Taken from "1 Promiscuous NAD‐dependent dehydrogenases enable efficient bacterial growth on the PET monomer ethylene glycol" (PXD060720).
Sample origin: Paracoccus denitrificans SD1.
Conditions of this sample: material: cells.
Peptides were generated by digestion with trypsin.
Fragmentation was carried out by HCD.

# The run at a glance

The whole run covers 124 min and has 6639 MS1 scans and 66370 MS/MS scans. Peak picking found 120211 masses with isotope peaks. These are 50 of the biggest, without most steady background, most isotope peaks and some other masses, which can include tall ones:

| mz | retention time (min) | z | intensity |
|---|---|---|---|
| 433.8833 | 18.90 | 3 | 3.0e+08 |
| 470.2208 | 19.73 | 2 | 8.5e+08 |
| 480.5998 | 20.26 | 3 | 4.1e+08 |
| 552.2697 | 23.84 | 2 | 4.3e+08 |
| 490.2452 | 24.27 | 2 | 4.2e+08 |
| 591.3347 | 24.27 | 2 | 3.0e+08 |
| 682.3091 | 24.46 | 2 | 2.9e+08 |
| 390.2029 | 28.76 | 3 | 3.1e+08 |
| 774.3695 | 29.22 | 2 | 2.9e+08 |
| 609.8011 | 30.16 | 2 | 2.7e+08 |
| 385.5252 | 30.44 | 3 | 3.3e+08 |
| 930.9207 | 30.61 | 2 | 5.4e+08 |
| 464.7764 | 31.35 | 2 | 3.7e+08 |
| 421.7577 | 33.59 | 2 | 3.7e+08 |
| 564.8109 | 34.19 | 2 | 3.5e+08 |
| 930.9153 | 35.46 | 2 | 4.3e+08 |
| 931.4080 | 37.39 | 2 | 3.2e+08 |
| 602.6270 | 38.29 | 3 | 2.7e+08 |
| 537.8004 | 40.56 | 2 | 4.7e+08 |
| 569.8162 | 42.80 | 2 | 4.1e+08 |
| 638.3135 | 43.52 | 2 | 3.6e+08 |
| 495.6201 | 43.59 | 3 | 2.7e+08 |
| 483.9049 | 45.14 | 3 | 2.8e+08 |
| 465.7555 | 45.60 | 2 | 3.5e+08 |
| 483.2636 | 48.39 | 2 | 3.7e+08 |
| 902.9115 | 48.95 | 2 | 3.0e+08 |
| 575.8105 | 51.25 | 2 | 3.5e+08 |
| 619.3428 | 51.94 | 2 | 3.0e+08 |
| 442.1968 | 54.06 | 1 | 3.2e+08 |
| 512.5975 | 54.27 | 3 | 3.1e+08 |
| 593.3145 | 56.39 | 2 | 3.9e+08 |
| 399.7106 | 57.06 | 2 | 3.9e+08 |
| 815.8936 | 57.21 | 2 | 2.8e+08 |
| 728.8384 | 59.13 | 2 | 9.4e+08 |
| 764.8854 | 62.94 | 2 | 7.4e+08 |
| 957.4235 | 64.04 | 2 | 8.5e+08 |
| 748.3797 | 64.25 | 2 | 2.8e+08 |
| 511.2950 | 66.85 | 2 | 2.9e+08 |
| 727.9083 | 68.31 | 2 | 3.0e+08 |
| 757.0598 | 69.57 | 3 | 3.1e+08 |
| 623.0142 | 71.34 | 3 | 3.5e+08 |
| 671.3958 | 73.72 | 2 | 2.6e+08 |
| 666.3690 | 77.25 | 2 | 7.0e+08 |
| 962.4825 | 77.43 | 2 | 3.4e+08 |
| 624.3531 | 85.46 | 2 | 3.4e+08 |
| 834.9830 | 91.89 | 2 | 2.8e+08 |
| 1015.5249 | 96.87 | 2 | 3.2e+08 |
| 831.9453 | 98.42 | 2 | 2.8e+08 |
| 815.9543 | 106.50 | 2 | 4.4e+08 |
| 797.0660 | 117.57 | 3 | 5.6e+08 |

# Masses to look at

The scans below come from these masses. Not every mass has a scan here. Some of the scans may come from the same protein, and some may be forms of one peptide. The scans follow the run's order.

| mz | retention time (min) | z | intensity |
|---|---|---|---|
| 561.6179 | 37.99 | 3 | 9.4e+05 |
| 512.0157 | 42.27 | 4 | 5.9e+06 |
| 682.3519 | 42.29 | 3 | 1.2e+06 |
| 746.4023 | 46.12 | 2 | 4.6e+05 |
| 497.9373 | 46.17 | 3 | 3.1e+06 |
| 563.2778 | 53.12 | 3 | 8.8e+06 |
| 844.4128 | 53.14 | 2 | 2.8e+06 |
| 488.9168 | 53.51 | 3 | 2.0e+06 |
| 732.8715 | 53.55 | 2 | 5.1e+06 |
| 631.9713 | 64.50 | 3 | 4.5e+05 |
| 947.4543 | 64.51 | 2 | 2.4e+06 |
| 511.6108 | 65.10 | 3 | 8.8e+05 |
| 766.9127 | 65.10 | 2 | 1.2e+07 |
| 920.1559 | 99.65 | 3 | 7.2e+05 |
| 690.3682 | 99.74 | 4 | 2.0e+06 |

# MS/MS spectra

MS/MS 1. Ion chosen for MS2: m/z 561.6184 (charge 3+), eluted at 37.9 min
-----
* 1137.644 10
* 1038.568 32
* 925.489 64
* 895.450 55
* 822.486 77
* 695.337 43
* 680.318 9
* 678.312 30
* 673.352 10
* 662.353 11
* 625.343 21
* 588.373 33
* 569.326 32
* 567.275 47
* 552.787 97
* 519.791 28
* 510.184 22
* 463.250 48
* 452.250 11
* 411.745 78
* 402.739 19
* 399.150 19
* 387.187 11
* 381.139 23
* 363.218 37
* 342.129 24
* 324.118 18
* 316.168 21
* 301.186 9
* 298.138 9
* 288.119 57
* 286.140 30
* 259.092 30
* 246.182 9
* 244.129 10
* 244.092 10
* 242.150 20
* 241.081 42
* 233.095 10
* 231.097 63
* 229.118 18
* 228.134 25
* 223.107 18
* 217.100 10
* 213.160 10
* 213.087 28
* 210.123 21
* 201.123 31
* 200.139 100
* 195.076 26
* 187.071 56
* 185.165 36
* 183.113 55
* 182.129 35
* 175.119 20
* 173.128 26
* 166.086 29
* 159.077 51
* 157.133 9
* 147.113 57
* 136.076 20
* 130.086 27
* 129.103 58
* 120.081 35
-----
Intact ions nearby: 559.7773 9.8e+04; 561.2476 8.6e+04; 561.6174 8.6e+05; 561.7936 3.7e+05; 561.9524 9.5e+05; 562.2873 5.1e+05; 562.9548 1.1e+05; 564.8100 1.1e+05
Fragment ions:
411.75	y8²⁺
822.49	y8
925.49	y9
231.10	a2
129.10	y1-H2O
147.11	y1
288.12	int. ETG
463.25	y9²⁺
241.08	b2-H2O
363.22	y7²⁺
588.37	y6
569.33	y11²⁺
1038.57	y10
259.09	b2
286.14	int. GEV
519.79	y10²⁺
130.09	y1-NH3
342.13	b3-H2O
316.17	int. VIC
242.15	int. AVA
402.74	y8-H2O²⁺
399.15	b4-H2O
387.19	int. TGEV
662.35	y13²⁺
1137.64	y11
246.18	y2
Putative peptide: EETGEVICPHTAVAVK
Match confidence: probable, 90%
Source protein: Threonine synthase (Pden_4315, A1BA35)

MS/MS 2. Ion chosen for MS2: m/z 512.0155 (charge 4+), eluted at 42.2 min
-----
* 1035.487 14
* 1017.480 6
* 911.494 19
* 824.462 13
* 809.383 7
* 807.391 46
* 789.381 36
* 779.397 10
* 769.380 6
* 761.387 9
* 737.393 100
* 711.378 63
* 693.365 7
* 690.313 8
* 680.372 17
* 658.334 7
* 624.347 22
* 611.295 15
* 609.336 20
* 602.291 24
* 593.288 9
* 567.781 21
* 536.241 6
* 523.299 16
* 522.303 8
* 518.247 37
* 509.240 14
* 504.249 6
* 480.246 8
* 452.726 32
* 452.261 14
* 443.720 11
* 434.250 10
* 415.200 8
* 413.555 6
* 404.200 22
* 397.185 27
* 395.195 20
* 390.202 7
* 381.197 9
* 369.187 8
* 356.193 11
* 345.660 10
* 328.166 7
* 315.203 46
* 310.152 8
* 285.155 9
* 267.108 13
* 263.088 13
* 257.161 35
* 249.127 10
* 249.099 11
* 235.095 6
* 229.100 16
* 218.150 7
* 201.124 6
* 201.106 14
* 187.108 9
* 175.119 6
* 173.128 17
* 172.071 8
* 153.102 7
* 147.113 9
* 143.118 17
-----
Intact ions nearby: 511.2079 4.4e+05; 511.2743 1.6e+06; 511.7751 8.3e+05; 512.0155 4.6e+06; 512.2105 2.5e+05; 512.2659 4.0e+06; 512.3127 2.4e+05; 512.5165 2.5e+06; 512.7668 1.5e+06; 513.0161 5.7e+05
Fragment ions:
737.39	y15-H2O²⁺
711.38	y7
315.20	y3
807.39	b7
518.25	b9²⁺
789.38	b7-H2O
452.73	b8²⁺
397.19	int. STAH
602.29	b11-H2O²⁺
624.35	y6
404.20	b7²⁺
567.78	b10²⁺
395.20	b7-H2O²⁺
911.49	y9
523.30	y5
229.10	int. PM
611.30	b11²⁺
509.24	b9-H2O²⁺
452.26	y4
1035.49	b9
201.11	int. PM-CO
267.11	b2
824.46	y8
356.19	y7²⁺
249.10	b2-H2O
443.72	b8-H2O²⁺
345.66	b6-H2O²⁺
434.25	y4-H2O
779.40	a7
187.11	int. VS
147.11	y1
310.15	int. TAH
690.31	b6-H2O
415.20	int. PMVS
328.17	int. VPM
218.15	y2
693.37	y7-H2O
413.56	y12³⁺
1017.48	b9-H2O
201.12	y2-NH3
536.24	b4-H2O
Putative peptide: EHMRPGVPMVSLSTAHPAK
Match confidence: confident, 99%
Source protein: Threonine synthase (Pden_4315, A1BA35)
Looks chimeric with: GGGIGASFTVR [z=2] - b3 172.07, y1 175.12, b4 285.16, y4 522.30, y5 609.34, y6 680.37

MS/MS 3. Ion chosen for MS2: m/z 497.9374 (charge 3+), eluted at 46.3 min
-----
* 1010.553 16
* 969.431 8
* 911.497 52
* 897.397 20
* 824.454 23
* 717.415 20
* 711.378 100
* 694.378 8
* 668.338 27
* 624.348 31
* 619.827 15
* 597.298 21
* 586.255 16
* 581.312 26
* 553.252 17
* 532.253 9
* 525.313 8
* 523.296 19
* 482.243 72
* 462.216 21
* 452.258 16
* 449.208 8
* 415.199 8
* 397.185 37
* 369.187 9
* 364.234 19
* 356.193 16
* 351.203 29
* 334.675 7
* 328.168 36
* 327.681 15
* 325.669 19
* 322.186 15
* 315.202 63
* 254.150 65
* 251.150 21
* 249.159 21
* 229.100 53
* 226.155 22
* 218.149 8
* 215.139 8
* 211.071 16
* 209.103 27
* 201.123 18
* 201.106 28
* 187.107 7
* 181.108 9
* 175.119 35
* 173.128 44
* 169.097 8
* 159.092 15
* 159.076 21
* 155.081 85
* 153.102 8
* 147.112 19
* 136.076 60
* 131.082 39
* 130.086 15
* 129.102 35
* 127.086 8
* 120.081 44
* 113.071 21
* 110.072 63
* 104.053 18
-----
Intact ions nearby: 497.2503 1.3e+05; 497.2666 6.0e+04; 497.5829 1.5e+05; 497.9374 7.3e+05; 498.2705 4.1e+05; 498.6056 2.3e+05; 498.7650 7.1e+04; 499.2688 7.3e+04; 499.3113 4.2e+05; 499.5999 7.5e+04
Against scan 2, the neutral mass is about 553.24 Da lighter. The peaks in common include scan 2's y3, y4, y5, y6, y7, y7²⁺, y8 and y9. Shifted by that mass: that scan's b7 to 254.15 (b3 here), b9 to 482.24 (b5 here).
Fragment ions:
711.38	y7
155.08	b2
482.24	b5
254.15	b3
110.07	immonium H
315.20	y3
229.10	int. PM
911.50	y9
397.19	int. STAH
328.17	int. VPM
129.10	y1-H2O
624.35	y6
351.20	b4
201.11	int. PM-CO
668.34	b7
209.10	int. AH
581.31	b6
824.45	y8
226.16	a3
523.30	y5
147.11	y1
201.12	y2-NH3
104.05	immonium M
1010.55	y10
356.19	y7²⁺
452.26	y4
130.09	y1-NH3
619.83	y12²⁺
181.11	int. AH-CO
169.10	int. PA
415.20	int. PMVS
218.15	y2
127.09	a2
187.11	int. VS
Putative peptide: PGVPMVSLSTAHPAK
Match confidence: confident, 99%
Source protein: Threonine synthase (Pden_4315, A1BA35)

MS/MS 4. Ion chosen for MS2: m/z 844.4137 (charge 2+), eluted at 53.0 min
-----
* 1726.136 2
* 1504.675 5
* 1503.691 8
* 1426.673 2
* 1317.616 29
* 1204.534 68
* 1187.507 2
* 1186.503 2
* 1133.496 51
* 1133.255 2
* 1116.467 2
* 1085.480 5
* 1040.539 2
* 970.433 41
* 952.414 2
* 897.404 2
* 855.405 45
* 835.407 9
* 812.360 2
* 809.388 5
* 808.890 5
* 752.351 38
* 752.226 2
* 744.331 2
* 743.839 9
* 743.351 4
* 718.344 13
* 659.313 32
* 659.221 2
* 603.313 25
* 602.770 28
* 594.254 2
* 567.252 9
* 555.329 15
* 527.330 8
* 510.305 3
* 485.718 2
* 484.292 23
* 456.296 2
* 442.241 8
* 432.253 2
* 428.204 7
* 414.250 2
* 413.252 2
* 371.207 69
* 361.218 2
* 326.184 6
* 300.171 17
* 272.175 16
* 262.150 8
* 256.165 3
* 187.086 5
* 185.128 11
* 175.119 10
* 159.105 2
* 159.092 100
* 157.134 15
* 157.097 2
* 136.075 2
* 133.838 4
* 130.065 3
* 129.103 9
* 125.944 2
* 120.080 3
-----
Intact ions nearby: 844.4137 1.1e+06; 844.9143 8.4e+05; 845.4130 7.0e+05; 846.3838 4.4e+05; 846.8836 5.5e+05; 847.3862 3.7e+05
Fragment ions:
159.09	immonium W
371.21	b3
1204.53	y11
1133.50	y10
855.41	y8
970.43	y9
752.35	y13²⁺
659.31	y12²⁺
1317.62	y12
602.77	y11²⁺
484.29	b4
300.17	int. LW
272.18	int. LW-CO
555.33	b5
157.13	a2
718.34	y7
185.13	b2
175.12	y1
835.41	parent-H2O²⁺
567.25	y10²⁺
743.84	y13-NH3²⁺
1503.69	y13
262.15	y2
527.33	a5
428.20	y8²⁺
809.39	y14²⁺ iso1
808.89	y14²⁺
743.35	y13-H2O²⁺
136.08	immonium Y
456.30	a4
432.25	y4
1187.51	y11-NH3
485.72	y9²⁺
1116.47	y10-NH3
594.25	y11-NH3²⁺
361.22	y3
1426.67	b13
414.25	y4-H2O
952.41	y9-H2O
413.25	int. LWL
Putative peptide: ALWLAYDHDGNAVSR
Match confidence: confident, 99%
Source protein: Threonine synthase (Pden_4315, A1BA35)

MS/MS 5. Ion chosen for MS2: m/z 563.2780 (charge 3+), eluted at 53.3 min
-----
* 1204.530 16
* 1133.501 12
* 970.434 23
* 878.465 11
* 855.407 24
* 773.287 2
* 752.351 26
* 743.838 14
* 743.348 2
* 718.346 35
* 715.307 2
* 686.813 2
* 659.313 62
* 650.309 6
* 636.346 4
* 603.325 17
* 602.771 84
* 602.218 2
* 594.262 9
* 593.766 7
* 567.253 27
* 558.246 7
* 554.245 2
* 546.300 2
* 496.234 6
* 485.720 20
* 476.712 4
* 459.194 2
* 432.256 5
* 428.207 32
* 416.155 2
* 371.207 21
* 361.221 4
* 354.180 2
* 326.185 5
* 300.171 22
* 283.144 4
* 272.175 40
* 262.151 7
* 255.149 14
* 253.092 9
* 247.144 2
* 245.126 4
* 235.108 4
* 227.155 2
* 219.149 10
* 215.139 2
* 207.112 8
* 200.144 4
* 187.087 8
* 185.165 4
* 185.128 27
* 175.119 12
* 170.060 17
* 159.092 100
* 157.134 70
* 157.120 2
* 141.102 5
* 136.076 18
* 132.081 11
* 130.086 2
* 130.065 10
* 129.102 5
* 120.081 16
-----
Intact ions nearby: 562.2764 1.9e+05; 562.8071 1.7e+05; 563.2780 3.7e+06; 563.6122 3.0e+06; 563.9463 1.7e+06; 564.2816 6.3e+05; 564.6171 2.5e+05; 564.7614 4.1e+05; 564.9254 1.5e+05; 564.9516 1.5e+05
The same neutral mass as scan 4, at another charge and at about the same time. The peaks in common include that scan's y9, y9²⁺, y10, y10²⁺, y11, y11²⁺, y12²⁺ and y13²⁺.
Fragment ions:
159.09	immonium W
602.77	y11²⁺
157.13	a2
659.31	y12²⁺
272.18	int. LW-CO
718.35	y7
428.21	y8²⁺
567.25	y10²⁺
185.13	b2
752.35	y13²⁺
855.41	y8
970.43	y9
300.17	int. LW
371.21	b3
485.72	y9²⁺
136.08	immonium Y
603.33	y6
1204.53	y11
743.84	y13-NH3²⁺
1133.50	y10
175.12	y1
253.09	int. DH
594.26	y11-NH3²⁺
207.11	int. AY-CO
558.25	y10-H2O²⁺
593.77	y11-H2O²⁺
262.15	y2
650.31	y12-H2O²⁺
432.26	y4
476.71	y9-H2O²⁺
361.22	y3
235.11	int. AY
245.13	y2-NH3
546.30	y5
743.35	y13-H2O²⁺
416.16	int. YDH
Putative peptide: ALWLAYDHDGNAVSR
Match confidence: confident, 99%
Source protein: Threonine synthase (Pden_4315, A1BA35)

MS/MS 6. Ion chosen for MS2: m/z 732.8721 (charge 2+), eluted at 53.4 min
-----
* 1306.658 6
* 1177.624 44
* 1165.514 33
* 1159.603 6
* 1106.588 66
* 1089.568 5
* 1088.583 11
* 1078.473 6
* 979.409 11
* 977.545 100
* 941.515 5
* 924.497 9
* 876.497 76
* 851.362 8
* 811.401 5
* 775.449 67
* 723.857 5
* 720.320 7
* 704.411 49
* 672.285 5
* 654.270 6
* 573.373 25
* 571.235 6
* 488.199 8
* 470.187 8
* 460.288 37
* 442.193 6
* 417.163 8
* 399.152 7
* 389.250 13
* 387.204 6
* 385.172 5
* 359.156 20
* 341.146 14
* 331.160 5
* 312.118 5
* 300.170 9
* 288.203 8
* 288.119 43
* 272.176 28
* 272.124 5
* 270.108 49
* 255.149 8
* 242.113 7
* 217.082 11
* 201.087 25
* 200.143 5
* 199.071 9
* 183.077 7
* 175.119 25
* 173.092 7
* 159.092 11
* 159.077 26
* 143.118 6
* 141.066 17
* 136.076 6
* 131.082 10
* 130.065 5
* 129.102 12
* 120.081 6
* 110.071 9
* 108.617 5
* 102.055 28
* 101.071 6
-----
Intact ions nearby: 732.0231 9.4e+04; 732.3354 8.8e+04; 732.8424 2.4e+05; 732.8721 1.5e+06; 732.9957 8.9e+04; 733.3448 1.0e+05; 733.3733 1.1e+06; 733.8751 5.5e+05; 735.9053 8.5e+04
Fragment ions:
977.55	y9
876.50	y8
775.45	y7
1106.59	y10
270.11	b3-H2O
704.41	y6
1177.62	y11
288.12	b3
460.29	y4
102.06	immonium E
159.08	b2
201.09	int. EA
175.12	y1
573.37	y5
359.16	b4
141.07	b2-H2O
341.15	b4-H2O
389.25	y3
1088.58	y10-H2O
217.08	int. SE
131.08	a2
199.07	int. SE-H2O
470.19	b5-H2O
288.20	y2
417.16	int. SEAE
488.20	b5
173.09	int. TA
183.08	int. EA-H2O
1306.66	y12
571.24	b6-H2O
331.16	a4
1089.57	y10-NH3
672.29	b7-H2O
Putative peptide: ASEAETTAMIATIR
Match confidence: confident, 99%
Source protein: Threonine synthase (Pden_4315, A1BA35)
Looks chimeric with: WLSVQMTEEGER [z=2] - b2 300.17, b3 387.20, y6 720.32, y7 851.36, y8 979.41, y10 1165.51

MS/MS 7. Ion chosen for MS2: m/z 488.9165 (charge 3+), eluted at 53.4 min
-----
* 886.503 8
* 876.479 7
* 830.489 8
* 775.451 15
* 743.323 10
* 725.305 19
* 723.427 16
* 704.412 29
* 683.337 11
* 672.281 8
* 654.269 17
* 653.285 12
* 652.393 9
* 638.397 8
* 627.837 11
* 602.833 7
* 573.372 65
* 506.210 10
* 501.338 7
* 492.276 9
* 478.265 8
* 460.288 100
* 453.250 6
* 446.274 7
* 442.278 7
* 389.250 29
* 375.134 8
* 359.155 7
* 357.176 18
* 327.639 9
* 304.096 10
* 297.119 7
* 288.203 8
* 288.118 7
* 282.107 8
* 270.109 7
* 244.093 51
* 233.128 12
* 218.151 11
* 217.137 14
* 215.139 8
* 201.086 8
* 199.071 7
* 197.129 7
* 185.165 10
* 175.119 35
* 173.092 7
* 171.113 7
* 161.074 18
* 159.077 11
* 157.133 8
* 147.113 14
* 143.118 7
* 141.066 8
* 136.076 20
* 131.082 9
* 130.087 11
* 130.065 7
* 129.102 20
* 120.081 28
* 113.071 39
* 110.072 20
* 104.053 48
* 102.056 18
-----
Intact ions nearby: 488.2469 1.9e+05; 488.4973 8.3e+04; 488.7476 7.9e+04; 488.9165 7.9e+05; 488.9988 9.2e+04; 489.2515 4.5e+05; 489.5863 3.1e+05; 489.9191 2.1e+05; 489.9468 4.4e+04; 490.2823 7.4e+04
Same neutral mass as scan 6, in a different charge state and at about the same time. The peaks in common include that scan's b4, y1, y2, y3, y4, y5, y6 and y7.
Fragment ions:
460.29	y4
573.37	y5
104.05	immonium M
175.12	y1
389.25	y3
704.41	y6
102.06	immonium E
775.45	y7
159.08	b2
743.32	b8-H2O
131.08	a2
288.20	y2
201.09	int. EA
141.07	b2-H2O
672.28	b7-H2O
215.14	int. TI
270.11	b3-H2O
197.13	int. TI-H2O
288.12	b3
173.09	int. TA
359.16	b4
442.28	y4-H2O
Putative peptide: ASEAETTAMIATIR
Match confidence: confident, 99%
Source protein: Threonine synthase (Pden_4315, A1BA35)

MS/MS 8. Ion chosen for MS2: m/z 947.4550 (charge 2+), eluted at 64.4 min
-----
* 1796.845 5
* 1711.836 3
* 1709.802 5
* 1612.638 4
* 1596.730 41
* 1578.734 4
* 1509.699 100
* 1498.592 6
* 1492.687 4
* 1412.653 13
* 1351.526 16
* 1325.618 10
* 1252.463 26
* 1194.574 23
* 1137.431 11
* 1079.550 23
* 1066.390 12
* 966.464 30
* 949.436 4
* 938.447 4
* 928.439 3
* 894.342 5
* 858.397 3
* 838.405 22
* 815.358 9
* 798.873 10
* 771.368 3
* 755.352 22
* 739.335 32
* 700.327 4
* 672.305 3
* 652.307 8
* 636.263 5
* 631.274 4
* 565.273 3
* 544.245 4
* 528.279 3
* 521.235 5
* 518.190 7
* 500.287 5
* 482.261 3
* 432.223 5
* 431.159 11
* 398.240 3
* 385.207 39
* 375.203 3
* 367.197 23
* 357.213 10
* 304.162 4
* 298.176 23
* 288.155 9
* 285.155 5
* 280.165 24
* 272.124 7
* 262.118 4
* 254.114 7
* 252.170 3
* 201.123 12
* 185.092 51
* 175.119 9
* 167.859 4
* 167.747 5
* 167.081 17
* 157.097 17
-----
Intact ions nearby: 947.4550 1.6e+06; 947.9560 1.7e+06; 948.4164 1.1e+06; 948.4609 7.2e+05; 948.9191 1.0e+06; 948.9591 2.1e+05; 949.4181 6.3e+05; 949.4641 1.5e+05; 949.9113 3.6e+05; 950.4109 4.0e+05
Fragment ions:
1509.70	y13
185.09	b2
1596.73	y14
385.21	b4
739.34	y6
966.46	y8
280.17	b3-H2O
1079.55	y9
298.18	b3
1194.57	y10
367.20	b4-H2O
838.41	y7
755.35	y13²⁺
157.10	a2
167.08	b2-H2O
1412.65	y12
201.12	int. SI
431.16	int. PSMD
798.87	y14²⁺
1325.62	y11
357.21	a4
815.36	b8
175.12	y1
288.16	int. SIS
652.31	y5
254.11	int. SPS-H2O
272.12	int. SPS
1709.80	y15
1796.85	y16
544.25	int. PSMDI
949.44	y8-NH3
938.45	parent-H2O²⁺
304.16	y2
1578.73	y14-H2O
700.33	b7
262.12	int. NF
565.27	y4
672.31	int. PSMDIQ
482.26	b5
928.44	b9
Putative peptide: PSISPSMDIQVSSNFER
Match confidence: confident, 99%
Source protein: Threonine synthase (Pden_4315, A1BA35)

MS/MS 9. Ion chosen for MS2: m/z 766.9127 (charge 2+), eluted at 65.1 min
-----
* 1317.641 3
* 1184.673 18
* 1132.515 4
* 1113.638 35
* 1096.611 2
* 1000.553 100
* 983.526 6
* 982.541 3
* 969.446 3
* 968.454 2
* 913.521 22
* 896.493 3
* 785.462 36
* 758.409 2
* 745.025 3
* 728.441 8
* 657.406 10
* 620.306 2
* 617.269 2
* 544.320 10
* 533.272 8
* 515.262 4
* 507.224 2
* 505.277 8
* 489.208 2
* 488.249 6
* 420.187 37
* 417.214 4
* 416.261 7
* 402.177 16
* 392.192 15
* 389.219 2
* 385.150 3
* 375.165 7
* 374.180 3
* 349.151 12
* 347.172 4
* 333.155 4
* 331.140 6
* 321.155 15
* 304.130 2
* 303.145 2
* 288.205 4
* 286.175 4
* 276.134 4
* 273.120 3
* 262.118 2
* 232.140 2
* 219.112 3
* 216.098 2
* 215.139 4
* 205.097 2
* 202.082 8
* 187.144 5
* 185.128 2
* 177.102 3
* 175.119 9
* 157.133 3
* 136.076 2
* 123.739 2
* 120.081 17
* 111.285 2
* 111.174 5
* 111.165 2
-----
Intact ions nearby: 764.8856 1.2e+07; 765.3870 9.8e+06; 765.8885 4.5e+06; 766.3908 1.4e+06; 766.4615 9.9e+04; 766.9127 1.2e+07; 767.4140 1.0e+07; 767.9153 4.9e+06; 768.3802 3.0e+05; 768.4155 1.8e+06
Fragment ions:
1000.55	y9
420.19	b5
785.46	y7
1113.64	y10
913.52	y8
1184.67	y11
120.08	immonium F
402.18	b5-H2O
321.16	a4
392.19	a5
349.15	b4
544.32	y4
657.41	y5
175.12	y1
505.28	a6
728.44	y6
533.27	b6
202.08	b3
416.26	y3
983.53	y9-NH3
331.14	b4-H2O
515.26	b6-H2O
288.21	y2
333.16	int. GGFA
276.13	int. GFA
896.49	y8-NH3
157.13	int. AI-CO
273.12	int. SQG
219.11	int. FA
177.10	int. GF-CO
982.54	y9-H2O
389.22	int. GFAI
262.12	int. GGF
1096.61	y10-NH3
185.13	int. AI
205.10	int. GF
216.10	int. SQ
620.31	b7
Putative peptide: SGGFAISQGALQQLR
Match confidence: confident, 99%
Source protein: Threonine synthase (Pden_4315, A1BA35)

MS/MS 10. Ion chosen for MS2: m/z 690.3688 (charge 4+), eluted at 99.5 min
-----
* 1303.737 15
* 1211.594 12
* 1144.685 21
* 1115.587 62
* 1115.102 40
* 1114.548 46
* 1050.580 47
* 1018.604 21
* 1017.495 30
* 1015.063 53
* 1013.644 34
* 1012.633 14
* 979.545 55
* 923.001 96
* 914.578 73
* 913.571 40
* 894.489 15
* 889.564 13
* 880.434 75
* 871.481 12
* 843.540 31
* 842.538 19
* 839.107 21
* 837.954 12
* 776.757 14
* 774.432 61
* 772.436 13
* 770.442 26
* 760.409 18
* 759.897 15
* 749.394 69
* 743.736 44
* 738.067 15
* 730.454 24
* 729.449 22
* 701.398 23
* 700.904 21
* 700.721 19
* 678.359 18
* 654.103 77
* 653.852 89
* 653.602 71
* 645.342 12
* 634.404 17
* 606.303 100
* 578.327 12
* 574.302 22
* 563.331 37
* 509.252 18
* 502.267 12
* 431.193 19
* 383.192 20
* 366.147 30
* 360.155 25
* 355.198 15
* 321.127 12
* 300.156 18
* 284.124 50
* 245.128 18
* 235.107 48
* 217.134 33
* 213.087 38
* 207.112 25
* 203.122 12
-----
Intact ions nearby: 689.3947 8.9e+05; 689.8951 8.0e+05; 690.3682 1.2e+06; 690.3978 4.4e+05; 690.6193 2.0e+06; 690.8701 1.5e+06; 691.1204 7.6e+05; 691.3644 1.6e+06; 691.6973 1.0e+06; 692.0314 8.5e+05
Fragment ions:
606.30	y10²⁺
923.00	y16²⁺
653.85	y24⁴⁺ iso1
654.10	y24⁴⁺ iso2
880.43	y7
653.60	y24⁴⁺
749.39	y6
774.43	b15²⁺
979.55	y17²⁺
1015.06	y18²⁺
284.12	int. PDA
1050.58	y19²⁺
1114.55	y9
743.74	y20³⁺
1115.10	y20²⁺
213.09	int. PD
563.33	y4
217.13	a2
1017.50	y8
360.16	b3
383.19	int. PDAV
700.72	y19³⁺
431.19	b4
678.36	y5
509.25	y8²⁺
300.16	int. AVE
245.13	b2
759.90	y13²⁺
894.49	y15²⁺
776.76	y21³⁺
871.48	b17²⁺
837.95	y14²⁺
1211.59	y10
Putative peptide: FPDAVEAAIGIRPPLPPHMADLFQR
Match confidence: confident, 99%
Source protein: Threonine synthase (Pden_4315, A1BA35)
Looks chimeric with: YAMVALVDLAIAK [z=2] - b2 235.11, b3 366.15, y7 729.45, y8 842.54, y9 913.57

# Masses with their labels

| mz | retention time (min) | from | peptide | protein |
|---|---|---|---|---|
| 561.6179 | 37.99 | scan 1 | EETGEVICPHTAVAVK | Threonine synthase (A1BA35) |
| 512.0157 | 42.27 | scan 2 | EHMRPGVPMVSLSTAHPAK | Threonine synthase (A1BA35) |
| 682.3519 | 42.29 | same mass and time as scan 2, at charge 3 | EHMRPGVPMVSLSTAHPAK | Threonine synthase (A1BA35) |
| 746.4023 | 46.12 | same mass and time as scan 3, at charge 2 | PGVPMVSLSTAHPAK | Threonine synthase (A1BA35) |
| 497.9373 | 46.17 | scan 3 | PGVPMVSLSTAHPAK | Threonine synthase (A1BA35) |
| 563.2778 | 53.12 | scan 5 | ALWLAYDHDGNAVSR | Threonine synthase (A1BA35) |
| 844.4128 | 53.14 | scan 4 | ALWLAYDHDGNAVSR | Threonine synthase (A1BA35) |
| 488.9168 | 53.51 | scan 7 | ASEAETTAMIATIR | Threonine synthase (A1BA35) |
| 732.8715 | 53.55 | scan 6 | ASEAETTAMIATIR | Threonine synthase (A1BA35) |
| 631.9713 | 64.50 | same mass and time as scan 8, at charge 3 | PSISPSMDIQVSSNFER | Threonine synthase (A1BA35) |
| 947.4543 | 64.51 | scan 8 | PSISPSMDIQVSSNFER | Threonine synthase (A1BA35) |
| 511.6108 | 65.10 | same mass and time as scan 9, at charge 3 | SGGFAISQGALQQLR | Threonine synthase (A1BA35) |
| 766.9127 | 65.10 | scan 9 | SGGFAISQGALQQLR | Threonine synthase (A1BA35) |
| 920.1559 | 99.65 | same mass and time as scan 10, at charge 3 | FPDAVEAAIGIRPPLPPHMADLFQR | Threonine synthase (A1BA35) |
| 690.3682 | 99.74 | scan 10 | FPDAVEAAIGIRPPLPPHMADLFQR | Threonine synthase (A1BA35) |

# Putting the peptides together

- Scans 1, 2, 3, 4, 5, 6, 7, 8, 9 and 10: 8 peptides of Threonine synthase (Pden_4315, A1BA35). These scans cover residues 302-333, 340-354, 362-391 and 395-438 of its 462 residues.